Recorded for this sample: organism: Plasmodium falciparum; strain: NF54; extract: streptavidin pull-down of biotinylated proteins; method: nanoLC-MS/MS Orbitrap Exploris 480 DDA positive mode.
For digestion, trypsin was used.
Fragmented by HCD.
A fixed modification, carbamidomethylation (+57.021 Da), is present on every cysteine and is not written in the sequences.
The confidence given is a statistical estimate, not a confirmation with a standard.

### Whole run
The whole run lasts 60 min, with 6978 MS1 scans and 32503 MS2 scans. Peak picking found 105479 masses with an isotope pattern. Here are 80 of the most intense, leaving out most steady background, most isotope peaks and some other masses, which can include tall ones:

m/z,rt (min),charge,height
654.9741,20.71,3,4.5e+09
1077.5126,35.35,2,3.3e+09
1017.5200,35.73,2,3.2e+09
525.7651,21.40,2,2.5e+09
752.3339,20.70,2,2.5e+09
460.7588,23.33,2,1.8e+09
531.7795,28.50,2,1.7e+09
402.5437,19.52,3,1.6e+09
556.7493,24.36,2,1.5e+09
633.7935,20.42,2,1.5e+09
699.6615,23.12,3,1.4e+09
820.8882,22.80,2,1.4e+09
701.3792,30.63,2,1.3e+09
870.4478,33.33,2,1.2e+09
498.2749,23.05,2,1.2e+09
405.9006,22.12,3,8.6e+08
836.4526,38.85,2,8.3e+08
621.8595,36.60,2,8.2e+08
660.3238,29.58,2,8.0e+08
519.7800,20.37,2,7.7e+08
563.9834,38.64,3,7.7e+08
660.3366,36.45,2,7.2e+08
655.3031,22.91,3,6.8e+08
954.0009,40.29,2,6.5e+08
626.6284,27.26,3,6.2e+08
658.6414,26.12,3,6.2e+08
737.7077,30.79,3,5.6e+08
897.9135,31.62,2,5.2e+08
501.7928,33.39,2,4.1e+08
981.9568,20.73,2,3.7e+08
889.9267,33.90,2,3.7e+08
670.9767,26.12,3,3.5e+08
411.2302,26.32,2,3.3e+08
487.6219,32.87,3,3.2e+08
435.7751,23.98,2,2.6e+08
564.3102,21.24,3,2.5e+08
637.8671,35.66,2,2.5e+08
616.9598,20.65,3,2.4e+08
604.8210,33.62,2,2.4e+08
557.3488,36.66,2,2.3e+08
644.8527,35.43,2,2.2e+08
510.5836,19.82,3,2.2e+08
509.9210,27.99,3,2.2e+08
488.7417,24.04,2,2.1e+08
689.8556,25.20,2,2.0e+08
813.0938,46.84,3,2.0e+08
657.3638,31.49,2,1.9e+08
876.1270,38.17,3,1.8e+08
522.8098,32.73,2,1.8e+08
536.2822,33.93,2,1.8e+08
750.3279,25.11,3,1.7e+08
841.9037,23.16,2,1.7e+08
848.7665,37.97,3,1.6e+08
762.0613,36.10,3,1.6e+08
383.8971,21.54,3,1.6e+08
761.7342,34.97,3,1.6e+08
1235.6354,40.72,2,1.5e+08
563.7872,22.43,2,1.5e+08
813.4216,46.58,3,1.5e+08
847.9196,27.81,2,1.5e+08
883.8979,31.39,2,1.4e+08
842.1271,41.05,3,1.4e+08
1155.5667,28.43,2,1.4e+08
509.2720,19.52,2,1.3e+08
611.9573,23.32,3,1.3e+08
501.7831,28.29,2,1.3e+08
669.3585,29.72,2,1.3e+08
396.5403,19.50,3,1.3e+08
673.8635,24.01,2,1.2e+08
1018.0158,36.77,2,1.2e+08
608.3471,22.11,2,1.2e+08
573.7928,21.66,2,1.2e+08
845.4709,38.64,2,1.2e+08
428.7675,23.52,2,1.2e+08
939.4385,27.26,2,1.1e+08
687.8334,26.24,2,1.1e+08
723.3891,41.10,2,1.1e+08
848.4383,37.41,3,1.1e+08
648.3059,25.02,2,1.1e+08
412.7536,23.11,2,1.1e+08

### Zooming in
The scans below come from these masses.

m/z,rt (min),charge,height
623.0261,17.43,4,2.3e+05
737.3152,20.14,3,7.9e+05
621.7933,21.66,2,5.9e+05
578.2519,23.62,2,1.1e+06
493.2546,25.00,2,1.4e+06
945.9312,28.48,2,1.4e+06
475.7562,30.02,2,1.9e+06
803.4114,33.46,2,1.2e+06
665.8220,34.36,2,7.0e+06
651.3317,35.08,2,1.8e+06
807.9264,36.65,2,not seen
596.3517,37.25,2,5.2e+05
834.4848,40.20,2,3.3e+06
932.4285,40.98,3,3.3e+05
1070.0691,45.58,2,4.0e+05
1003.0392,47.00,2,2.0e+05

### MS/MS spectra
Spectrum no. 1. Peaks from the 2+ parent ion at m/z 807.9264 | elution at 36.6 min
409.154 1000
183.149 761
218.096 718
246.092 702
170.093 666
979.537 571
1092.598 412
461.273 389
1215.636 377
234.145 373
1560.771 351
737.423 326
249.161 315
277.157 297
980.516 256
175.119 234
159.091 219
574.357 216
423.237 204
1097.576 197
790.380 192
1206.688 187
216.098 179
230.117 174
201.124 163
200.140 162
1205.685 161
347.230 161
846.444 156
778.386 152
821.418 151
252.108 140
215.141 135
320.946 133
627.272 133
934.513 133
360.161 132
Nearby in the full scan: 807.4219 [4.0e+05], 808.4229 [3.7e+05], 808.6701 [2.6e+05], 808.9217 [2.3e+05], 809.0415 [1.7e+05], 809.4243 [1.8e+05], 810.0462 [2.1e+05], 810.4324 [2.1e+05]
Assignments:
234.145 → y2 +SK
347.230 → y3 +L
461.273 → y4 +N
574.357 → y5 +I
737.423 → y6 +Y
1092.598 → y9 +INQ
1205.685 → y10 +L
246.092 → b2 +NM
409.154 → b3 +Y
218.096 → a2
201.124 → int LS
249.161 → int YL-CO
277.157 → int YL
1206.688 → y10 isotope
Peptide: NMYLINQYINLSK as its M+1 isotope
Assignment confidence: very strong, 99%

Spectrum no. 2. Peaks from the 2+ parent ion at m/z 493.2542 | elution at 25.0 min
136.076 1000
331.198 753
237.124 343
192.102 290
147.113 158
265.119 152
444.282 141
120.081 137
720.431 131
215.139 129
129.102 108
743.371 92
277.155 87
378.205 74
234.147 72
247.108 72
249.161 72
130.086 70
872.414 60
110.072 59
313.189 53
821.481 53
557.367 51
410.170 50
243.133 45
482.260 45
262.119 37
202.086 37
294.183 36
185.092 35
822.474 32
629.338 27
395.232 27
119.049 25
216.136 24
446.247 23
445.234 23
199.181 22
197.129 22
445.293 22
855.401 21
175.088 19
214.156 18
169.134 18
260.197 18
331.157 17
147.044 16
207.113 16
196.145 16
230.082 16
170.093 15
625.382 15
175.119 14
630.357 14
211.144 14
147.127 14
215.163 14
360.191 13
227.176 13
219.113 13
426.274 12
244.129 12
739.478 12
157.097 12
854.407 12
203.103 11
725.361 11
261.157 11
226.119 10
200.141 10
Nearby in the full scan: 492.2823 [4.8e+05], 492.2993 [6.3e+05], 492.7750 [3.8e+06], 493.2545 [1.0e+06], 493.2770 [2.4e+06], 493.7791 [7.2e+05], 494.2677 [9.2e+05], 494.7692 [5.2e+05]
Assignments:
147.113 → y1 +K
294.183 → y2 +F
395.232 → y3 +T
482.260 → y4 +S
629.338 → y5 +F
743.371 → y6 +N
872.414 → y7 +E
243.133 → b2 +LE
129.102 → y1-H2O
130.086 → y1-NH3
277.155 → y2-NH3
378.205 → y3-NH3
725.361 → y6-H2O
854.407 → y7-H2O
855.401 → y7-NH3
215.139 → a2
120.081 → imm. F
Peptide: LENFSTFK
Assignment confidence: very strong, 99%

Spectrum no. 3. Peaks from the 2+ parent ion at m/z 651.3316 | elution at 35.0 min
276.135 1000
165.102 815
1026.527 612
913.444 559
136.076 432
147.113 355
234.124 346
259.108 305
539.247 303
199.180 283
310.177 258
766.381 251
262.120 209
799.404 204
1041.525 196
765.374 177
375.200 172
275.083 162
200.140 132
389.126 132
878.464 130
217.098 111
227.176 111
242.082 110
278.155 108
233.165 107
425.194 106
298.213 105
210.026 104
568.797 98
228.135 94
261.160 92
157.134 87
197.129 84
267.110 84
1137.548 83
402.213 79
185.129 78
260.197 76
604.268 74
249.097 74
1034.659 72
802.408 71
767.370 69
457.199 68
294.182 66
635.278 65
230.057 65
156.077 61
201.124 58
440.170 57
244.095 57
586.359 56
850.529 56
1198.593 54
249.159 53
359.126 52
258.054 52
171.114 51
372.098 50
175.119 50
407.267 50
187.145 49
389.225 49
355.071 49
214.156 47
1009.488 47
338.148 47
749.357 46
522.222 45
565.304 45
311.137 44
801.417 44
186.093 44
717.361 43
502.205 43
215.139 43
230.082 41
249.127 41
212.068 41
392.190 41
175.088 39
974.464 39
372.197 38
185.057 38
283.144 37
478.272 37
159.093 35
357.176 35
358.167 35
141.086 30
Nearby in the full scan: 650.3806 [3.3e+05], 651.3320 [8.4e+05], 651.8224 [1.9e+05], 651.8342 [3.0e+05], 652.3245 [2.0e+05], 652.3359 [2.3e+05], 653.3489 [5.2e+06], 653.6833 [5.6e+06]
Assignments:
147.113 → y1 +K
310.177 → y2 +Y
539.247 → y4 +ND
766.381 → y6 +NI
913.444 → y7 +F
1026.527 → y8 +I
276.135 → b2 +FQ
522.222 → y4-NH3
568.797 → y9-H2O++
259.108 → b2-NH3
372.197 → b3-NH3
1137.548 → b9-H2O
136.076 → imm. Y
Peptide: FQIFNINDYK
Assignment confidence: very strong, 99%

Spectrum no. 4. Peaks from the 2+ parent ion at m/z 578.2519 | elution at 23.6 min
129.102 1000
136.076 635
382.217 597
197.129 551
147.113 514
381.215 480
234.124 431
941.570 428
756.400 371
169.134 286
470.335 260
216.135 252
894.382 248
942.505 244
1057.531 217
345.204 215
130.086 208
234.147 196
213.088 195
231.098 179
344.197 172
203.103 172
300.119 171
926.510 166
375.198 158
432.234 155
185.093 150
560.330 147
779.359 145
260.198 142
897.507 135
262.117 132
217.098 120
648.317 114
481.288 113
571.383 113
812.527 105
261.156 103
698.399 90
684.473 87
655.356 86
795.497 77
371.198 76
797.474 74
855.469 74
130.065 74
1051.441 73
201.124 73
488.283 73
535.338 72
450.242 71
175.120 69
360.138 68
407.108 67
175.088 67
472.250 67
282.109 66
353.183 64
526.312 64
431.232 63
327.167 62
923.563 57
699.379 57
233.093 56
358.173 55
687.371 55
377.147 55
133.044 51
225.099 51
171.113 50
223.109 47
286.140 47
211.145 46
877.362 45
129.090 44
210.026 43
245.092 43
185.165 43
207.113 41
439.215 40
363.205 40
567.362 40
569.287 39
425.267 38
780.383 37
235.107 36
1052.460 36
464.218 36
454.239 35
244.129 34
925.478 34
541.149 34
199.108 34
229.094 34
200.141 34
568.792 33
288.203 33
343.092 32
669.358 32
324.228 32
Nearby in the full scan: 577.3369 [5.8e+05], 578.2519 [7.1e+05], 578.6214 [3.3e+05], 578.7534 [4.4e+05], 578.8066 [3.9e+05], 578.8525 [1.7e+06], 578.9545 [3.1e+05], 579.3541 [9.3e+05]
Assignments:
147.113 → y1 +K
261.156 → y2 +N
375.198 → y3 +N
488.283 → y4 +I
648.317 → y5 +C
779.359 → y6 +M
894.382 → y7 +D
262.117 → b2 +NF
377.147 → b3 +D
129.102 → y1-H2O
130.086 → y1-NH3
244.129 → y2-NH3
358.173 → y3-NH3
877.362 → y7-NH3
245.092 → b2-NH3
234.124 → a2
133.044 → imm. C(cam)
Peptide: NFDMCINNK
Assignment confidence: very strong, 99%
Probable co-eluting peptide: SKEQLTPLIK/2 at m/z 578.85, with b2 216.135, y2 260.198, y4 470.335, y5 571.383, b6 687.371, y7 812.527, b8 897.507, y8 941.570

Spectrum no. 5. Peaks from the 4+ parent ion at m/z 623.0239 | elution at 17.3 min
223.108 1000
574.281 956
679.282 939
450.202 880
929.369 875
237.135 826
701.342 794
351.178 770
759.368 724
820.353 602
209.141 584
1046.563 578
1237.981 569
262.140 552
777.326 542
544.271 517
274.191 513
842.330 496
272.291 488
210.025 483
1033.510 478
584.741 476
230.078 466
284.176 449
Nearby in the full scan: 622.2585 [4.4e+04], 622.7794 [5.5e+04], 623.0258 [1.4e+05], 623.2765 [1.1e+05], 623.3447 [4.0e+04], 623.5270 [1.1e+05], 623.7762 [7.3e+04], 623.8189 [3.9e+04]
Assignments:
262.140 → y2 +DK
450.202 → y4 +GM
842.330 → y7 +YNN(+0.98)
929.369 → y8 +S
237.135 → b2 +VH
351.178 → b3 +N
701.342 → b6 +NVH
209.141 → a2
230.078 → int ND
Peptide: VHNNVHISANSNDGTSYNN(+0.98)GMDK
Assignment confidence: strong, 85%
Lower-ranked matches: VHNNVHISANSNDGTSYN(+0.98)NGMDK (very weak, 5%)

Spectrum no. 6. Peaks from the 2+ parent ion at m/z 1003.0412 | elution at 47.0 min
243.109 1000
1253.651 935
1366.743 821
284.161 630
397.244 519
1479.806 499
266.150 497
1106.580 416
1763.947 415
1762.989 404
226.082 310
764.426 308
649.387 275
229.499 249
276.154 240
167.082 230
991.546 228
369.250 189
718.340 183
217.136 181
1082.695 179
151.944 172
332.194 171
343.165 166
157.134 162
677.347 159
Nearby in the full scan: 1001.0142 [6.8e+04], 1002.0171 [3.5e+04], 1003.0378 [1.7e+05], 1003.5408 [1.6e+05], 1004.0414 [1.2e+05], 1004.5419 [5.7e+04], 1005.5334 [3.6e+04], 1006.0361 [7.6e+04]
Assignments:
276.154 → y2 +EK
649.387 → y5 +LFL
764.426 → y6 +D
991.546 → y8 +NI
1106.580 → y9 +D
1253.651 → y10 +F
1366.743 → y11 +I
1479.806 → y12 +I
1762.989 → y15 +PSV
243.109 → b2 +NQ
226.082 → b2-NH3
266.150 → int PSV-H2O
284.161 → int PSV
343.165 → int DNI
397.244 → int PSVI
Peptide: NQPSVIIFDNIDLFLEK
Assignment confidence: very strong, 99%

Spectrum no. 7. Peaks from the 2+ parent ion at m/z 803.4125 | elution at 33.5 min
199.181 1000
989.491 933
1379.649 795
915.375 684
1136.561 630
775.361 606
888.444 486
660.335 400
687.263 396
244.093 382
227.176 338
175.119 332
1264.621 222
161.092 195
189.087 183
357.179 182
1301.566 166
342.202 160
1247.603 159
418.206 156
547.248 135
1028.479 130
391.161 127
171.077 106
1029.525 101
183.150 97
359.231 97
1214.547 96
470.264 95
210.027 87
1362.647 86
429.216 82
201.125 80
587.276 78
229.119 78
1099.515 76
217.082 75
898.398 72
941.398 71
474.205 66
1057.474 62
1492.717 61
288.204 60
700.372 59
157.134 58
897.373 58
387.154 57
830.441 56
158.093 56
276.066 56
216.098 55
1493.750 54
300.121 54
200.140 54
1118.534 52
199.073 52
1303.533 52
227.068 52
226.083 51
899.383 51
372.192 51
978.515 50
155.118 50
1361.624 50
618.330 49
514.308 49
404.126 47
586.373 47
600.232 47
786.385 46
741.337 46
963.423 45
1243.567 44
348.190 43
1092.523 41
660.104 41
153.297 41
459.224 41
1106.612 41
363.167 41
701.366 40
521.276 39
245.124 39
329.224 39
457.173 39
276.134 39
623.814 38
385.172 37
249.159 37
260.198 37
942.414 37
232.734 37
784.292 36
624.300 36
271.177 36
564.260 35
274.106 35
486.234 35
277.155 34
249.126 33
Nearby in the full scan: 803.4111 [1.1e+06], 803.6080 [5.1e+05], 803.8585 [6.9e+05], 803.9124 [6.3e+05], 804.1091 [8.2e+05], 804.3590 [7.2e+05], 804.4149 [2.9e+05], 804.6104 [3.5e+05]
Assignments:
175.119 → y1 +R
418.206 → y3 +NE
547.248 → y4 +E
660.335 → y5 +L
775.361 → y6 +D
888.444 → y7 +I
989.491 → y8 +T
1136.561 → y9 +F
1264.621 → y10 +Q
1379.649 → y11 +D
227.176 → b2 +II
342.202 → b3 +D
470.264 → b4 +Q
158.093 → y1-NH3
1247.603 → y10-NH3
623.814 → y10-H2O++
624.300 → y10-NH3++
1361.624 → y11-H2O
700.372 → b6-H2O
199.181 → a2
201.125 → int ID-CO
216.098 → int DQ-CO
229.119 → int ID
244.093 → int DQ
249.126 → int FT
276.134 → int QF
357.179 → int IDQ
391.161 → int DQF
Peptide: IIDQFTIDLENER
Assignment confidence: very strong, 99%

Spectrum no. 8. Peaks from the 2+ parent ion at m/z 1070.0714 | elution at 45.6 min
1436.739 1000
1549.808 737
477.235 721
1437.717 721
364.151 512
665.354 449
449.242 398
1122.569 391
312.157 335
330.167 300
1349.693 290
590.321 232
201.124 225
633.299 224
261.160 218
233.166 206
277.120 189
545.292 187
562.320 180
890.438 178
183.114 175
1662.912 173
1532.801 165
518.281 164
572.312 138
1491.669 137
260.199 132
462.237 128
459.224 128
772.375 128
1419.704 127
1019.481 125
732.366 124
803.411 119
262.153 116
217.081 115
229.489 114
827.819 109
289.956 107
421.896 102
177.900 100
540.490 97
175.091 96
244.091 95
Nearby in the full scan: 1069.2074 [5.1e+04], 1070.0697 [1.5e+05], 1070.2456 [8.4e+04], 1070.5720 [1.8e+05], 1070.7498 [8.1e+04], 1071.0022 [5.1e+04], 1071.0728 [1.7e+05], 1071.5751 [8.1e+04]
Assignments:
260.199 → y2 +IK
518.281 → y4 +EE
665.354 → y5 +F
1122.569 → y9
1349.693 → y11 +NI
1436.739 → y12 +S
1549.808 → y13 +I
1662.912 → y14 +I
201.124 → b2 +IS
330.167 → b3 +E
477.235 → b4 +F
590.321 → b5 +I
1419.704 → y12-NH3
1532.801 → y13-NH3
183.114 → b2-H2O
312.157 → b3-H2O
459.224 → b4-H2O
572.312 → b5-H2O
449.242 → a4
217.081 → int SE
233.166 → int FI-CO
244.091 → int NE
261.160 → int FI
277.120 → int EF
364.151 → int SEF
Peptide: ISEFIISNINETIFEEIK
Assignment confidence: very strong, 99%

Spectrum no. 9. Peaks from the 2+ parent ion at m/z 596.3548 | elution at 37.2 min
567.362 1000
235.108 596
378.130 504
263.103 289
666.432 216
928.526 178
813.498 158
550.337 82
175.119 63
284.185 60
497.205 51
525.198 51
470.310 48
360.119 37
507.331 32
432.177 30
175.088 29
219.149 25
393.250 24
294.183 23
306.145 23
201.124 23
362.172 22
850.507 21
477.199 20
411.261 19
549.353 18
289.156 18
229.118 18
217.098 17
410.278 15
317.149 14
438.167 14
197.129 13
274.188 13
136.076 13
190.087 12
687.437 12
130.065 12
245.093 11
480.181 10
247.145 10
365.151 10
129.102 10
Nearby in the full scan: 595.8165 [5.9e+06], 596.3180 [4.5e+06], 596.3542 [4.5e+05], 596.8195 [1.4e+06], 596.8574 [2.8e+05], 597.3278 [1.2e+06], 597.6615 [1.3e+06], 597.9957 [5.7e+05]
Assignments:
687.437 → y7
850.507 → y8 +Y
229.118 → b2 +DL
129.102 → y1-H2O
928.526 → b9-H2O
201.124 → a2
136.076 → imm. Y
Peptide: DLIYLGITGVK
Assignment confidence: moderate, 70%

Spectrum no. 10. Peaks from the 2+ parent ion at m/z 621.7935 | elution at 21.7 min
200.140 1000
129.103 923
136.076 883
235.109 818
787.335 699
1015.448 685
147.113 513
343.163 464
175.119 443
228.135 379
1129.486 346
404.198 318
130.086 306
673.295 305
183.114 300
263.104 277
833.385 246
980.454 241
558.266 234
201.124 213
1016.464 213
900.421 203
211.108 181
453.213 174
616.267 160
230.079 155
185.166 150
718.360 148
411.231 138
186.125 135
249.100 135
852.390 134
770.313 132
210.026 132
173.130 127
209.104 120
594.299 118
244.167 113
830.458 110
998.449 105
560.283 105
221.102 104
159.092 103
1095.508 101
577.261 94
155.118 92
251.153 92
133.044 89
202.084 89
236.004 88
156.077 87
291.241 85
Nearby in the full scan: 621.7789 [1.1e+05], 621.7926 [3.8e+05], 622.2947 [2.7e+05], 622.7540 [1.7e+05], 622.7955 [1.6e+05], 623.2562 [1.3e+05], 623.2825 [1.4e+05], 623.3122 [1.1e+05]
Assignments:
175.119 → y1 +R
453.213 → y3 +YD
616.267 → y4 +Y
673.295 → y5 +G
787.335 → y6 +N
900.421 → y7 +L
1015.448 → y8 +D
1129.486 → y9 +N
228.135 → b2 +IN
343.163 → b3 +D
770.313 → y6-NH3
211.108 → b2-NH3
200.140 → a2
202.084 → int ND-CO
230.079 → int ND
136.076 → imm. Y
Peptide: INDLNGYYDR
Assignment confidence: very strong, 99%

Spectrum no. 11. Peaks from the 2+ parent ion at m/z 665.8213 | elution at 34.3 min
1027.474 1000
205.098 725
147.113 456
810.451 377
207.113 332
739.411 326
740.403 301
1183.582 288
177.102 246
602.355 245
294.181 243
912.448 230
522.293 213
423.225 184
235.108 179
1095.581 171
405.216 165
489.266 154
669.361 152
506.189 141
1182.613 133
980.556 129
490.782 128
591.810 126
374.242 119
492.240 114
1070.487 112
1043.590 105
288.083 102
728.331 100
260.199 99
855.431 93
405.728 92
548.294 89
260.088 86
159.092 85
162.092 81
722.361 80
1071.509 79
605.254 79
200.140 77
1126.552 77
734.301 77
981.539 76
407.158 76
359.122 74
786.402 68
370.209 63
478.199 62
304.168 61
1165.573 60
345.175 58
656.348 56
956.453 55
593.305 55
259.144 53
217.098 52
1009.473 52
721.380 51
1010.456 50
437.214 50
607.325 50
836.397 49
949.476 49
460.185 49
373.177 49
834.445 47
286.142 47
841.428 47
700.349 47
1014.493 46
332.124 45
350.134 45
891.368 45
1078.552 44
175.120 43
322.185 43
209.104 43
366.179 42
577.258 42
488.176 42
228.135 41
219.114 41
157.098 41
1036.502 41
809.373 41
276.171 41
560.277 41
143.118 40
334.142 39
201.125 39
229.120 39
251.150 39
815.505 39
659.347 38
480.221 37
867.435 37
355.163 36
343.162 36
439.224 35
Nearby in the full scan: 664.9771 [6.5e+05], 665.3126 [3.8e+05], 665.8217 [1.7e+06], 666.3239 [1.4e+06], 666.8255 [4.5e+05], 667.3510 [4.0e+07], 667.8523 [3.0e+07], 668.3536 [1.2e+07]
Assignments:
147.113 → y1 +K
294.181 → y2 +F
423.225 → y3 +E
522.293 → y4 +V
669.361 → y5 +F
740.403 → y6 +A
855.431 → y7 +D
912.448 → y8 +G
1027.474 → y9 +N(+0.98)
1126.552 → y10 +V
1183.582 → y11 +G
205.098 → b2 +FG
304.168 → b3 +V
405.216 → y3-H2O
1009.473 → y9-H2O
1010.456 → y9-NH3
177.102 → a2
276.171 → a3
157.098 → int GV
201.125 → int VE-CO
219.114 → int AF
229.120 → int VE
288.083 → int N(+0.98)GD
334.142 → int DAF
359.122 → int N(+0.98)GDA
Peptide: FGVN(+0.98)GDAFVEFK
Assignment confidence: very strong, 99%

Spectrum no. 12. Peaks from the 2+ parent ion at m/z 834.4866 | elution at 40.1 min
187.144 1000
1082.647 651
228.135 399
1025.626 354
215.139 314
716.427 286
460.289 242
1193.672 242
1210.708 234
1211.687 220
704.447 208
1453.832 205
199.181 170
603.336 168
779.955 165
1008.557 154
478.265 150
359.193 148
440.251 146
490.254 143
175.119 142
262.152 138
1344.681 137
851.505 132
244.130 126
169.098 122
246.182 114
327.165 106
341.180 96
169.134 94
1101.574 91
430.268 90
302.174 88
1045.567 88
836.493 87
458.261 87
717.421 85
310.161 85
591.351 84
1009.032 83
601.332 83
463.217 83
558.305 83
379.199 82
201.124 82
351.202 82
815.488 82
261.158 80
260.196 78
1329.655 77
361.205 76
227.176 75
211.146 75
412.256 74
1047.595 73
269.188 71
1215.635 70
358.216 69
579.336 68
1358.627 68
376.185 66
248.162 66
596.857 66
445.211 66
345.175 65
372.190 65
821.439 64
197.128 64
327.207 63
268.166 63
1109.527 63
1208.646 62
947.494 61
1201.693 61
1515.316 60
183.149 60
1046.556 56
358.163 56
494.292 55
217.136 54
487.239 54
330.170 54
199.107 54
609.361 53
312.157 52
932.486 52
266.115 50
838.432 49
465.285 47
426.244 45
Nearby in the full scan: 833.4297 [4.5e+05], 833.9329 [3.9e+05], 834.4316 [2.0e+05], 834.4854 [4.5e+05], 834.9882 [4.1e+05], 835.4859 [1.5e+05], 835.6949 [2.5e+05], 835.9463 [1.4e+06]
Assignments:
246.182 → y2 +VK
361.205 → y3 +D
490.254 → y4 +E
603.336 → y5 +I
716.427 → y6 +I
815.488 → y7 +V
1025.626 → y9 +PL
1082.647 → y10 +G
1210.708 → y11 +Q
1453.832 → y14 +SGV
215.139 → b2 +TI
302.174 → b3 +S
359.193 → b4 +G
458.261 → b5 +V
1193.672 → y11-NH3
596.857 → y11-H2O++
197.128 → b2-H2O
341.180 → b4-H2O
440.251 → b5-H2O
187.144 → a2
430.268 → a5
183.149 → int PL-CO
199.181 → int II-CO
201.124 → int IS
211.146 → int PL
227.176 → int II
228.135 → int VQ
244.130 → int SGV
268.166 → int GPL
358.163 → int IED
372.190 → int SGVQ
Peptide: TISGVQGPLVIIEDVK
Assignment confidence: very strong, 99%

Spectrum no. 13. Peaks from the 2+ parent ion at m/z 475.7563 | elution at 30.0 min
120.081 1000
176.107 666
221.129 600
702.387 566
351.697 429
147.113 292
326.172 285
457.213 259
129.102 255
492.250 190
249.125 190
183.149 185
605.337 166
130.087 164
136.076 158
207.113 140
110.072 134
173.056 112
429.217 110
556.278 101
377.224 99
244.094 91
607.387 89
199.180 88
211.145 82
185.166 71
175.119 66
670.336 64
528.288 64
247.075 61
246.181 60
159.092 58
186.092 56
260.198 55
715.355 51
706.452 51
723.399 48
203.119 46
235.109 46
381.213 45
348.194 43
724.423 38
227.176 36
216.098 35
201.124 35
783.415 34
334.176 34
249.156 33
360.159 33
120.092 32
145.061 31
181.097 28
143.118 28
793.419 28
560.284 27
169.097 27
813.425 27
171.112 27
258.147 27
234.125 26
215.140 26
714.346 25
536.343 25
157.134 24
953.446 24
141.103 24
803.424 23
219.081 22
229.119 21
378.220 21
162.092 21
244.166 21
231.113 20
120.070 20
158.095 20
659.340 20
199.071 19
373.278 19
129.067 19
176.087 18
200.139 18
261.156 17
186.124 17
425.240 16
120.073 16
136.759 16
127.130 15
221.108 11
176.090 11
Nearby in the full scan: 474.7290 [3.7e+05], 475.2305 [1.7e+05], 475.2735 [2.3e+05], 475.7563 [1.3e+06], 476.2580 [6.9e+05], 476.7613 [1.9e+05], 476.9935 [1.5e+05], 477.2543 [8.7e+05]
Assignments:
147.113 → y1 +K
246.181 → y2 +V
377.224 → y3 +M
492.250 → y4 +D
605.337 → y5 +I
702.387 → y6 +P
351.697 → y6++
803.424 → y7 +T
249.125 → b2 +FT
129.102 → y1-H2O
130.087 → y1-NH3
231.113 → b2-H2O
556.278 → b5-H2O
221.129 → a2
183.149 → int PI-CO
201.124 → int ID-CO
211.145 → int PI
219.081 → int DM-CO
229.119 → int ID
247.075 → int DM
326.172 → int PID
360.159 → int IDM
457.213 → int PIDM
120.081 → imm. F
Peptide: FTPIDMVK
Assignment confidence: very strong, 99%

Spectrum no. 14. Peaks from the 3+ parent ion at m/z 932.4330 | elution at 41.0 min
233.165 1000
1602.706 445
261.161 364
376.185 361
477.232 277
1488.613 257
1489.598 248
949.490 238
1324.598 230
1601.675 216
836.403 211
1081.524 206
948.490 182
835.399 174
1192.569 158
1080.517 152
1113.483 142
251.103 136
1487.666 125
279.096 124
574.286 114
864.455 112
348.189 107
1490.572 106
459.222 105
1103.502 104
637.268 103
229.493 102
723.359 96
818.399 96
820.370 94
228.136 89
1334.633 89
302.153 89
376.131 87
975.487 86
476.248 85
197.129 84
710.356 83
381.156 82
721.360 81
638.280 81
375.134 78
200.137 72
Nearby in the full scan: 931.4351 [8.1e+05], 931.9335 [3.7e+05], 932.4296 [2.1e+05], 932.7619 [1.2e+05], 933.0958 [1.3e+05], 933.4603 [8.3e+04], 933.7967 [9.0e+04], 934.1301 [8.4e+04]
Assignments:
574.286 → y4
1113.483 → y8
1488.613 → y11 +DME
1601.675 → y12 +I
381.156 → b3 +ENH
638.280 → b6 +LSG
376.185 → b7++ +I
864.455 → b8 +I
1324.598 → b22++
375.134 → int EMN
Peptide: ENHLSGIINNTIDMEMNYMTYYK as its M+1 isotope
Assignment confidence: moderate, 65%

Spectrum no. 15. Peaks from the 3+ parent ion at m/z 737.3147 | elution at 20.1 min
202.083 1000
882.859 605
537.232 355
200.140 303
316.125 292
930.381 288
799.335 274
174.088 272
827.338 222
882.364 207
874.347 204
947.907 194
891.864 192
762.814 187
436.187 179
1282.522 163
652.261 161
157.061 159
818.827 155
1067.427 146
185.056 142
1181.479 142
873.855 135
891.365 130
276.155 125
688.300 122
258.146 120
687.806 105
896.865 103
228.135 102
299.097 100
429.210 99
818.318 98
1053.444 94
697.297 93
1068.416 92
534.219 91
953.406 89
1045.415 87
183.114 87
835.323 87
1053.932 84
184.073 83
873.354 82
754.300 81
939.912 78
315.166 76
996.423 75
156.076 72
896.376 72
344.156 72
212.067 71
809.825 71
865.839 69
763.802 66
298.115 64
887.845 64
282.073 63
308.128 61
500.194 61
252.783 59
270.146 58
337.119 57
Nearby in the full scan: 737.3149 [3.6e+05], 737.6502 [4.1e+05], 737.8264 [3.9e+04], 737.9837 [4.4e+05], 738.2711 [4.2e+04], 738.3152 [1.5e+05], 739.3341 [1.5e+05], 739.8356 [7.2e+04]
Assignments:
276.155 → y2 +EK
436.187 → y3 +C
537.232 → y4 +T
652.261 → y5 +D
799.335 → y6 +F
1067.427 → y8 +HM
534.219 → y8++
1181.479 → y9 +N
1282.522 → y10 +T
762.814 → y12++ +NQ
827.338 → y13++ +E
891.365 → y14++ +Q
947.907 → y15++ +I
202.083 → b2 +NS
316.125 → b3 +N
429.210 → b4 +I
258.146 → y2-H2O
754.300 → y12-NH3++
818.827 → y13-NH3++
882.364 → y14-H2O++
882.859 → y14-NH3++
996.423 → y16-NH3++
184.073 → b2-H2O
185.056 → b2-NH3
298.115 → b3-H2O
299.097 → b3-NH3
697.297 → b12-H2O++
174.088 → a2
200.140 → int NI-CO
228.135 → int NI
315.166 → int SNI
344.156 → int NQT
891.864 → y14++ isotope
Peptide: NSNIQENQTNHMFDTCEK
Assignment confidence: very strong, 99%

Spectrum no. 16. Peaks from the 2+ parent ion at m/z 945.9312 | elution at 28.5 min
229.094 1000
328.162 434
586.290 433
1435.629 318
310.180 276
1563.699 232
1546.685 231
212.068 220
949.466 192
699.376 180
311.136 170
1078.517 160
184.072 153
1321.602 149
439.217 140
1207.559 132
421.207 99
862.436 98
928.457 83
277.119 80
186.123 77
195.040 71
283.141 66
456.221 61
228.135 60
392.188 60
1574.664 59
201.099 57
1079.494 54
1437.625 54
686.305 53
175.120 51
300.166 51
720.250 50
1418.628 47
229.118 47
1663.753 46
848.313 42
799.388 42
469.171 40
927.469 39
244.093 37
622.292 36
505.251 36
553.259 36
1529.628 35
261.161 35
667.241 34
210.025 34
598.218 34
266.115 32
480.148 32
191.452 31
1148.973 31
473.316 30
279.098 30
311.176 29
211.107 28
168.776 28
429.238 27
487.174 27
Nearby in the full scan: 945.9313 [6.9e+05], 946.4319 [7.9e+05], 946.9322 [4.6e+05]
Assignments:
310.180 → y2 +YK
439.217 → y3 +E
586.290 → y4 +F
699.376 → y5 +I
862.436 → y6 +Y
949.466 → y7 +S
1078.517 → y8 +E
1207.559 → y9 +E
1321.602 → y10 +N
1435.629 → y11 +N
1563.699 → y12 +Q
229.094 → b2 +NN
328.162 → b3 +V
456.221 → b4 +Q
421.207 → y3-H2O
1418.628 → y11-NH3
1546.685 → y12-NH3
212.068 → b2-NH3
311.136 → b3-NH3
201.099 → a2
300.166 → a3
228.135 → int VQ
244.093 → int NE
261.161 → int IF
277.119 → int FE
Peptide: NNVQNNEESYIFEYK
Assignment confidence: very strong, 99%

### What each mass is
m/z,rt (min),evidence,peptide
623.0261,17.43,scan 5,VHNNVHISANSNDGTSYNN(+0.98)GMDK (site uncertain)
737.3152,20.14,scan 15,NSNIQENQTNHMFDTCEK
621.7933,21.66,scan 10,INDLNGYYDR
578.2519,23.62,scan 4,NFDMCINNK
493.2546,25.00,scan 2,LENFSTFK
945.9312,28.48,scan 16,NNVQNNEESYIFEYK
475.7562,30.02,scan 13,FTPIDMVK
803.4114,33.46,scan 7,IIDQFTIDLENER
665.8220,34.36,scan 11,FGVN(+0.98)GDAFVEFK
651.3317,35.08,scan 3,FQIFNINDYK
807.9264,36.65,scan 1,NMYLINQYINLSK as its M+1 isotope
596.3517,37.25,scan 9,DLIYLGITGVK (uncertain)
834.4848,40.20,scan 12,TISGVQGPLVIIEDVK
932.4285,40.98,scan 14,ENHLSGIINNTIDMEMNYMTYYK as its M+1 isotope (uncertain)
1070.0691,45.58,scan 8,ISEFIISNINETIFEEIK
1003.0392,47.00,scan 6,NQPSVIIFDNIDLFLEK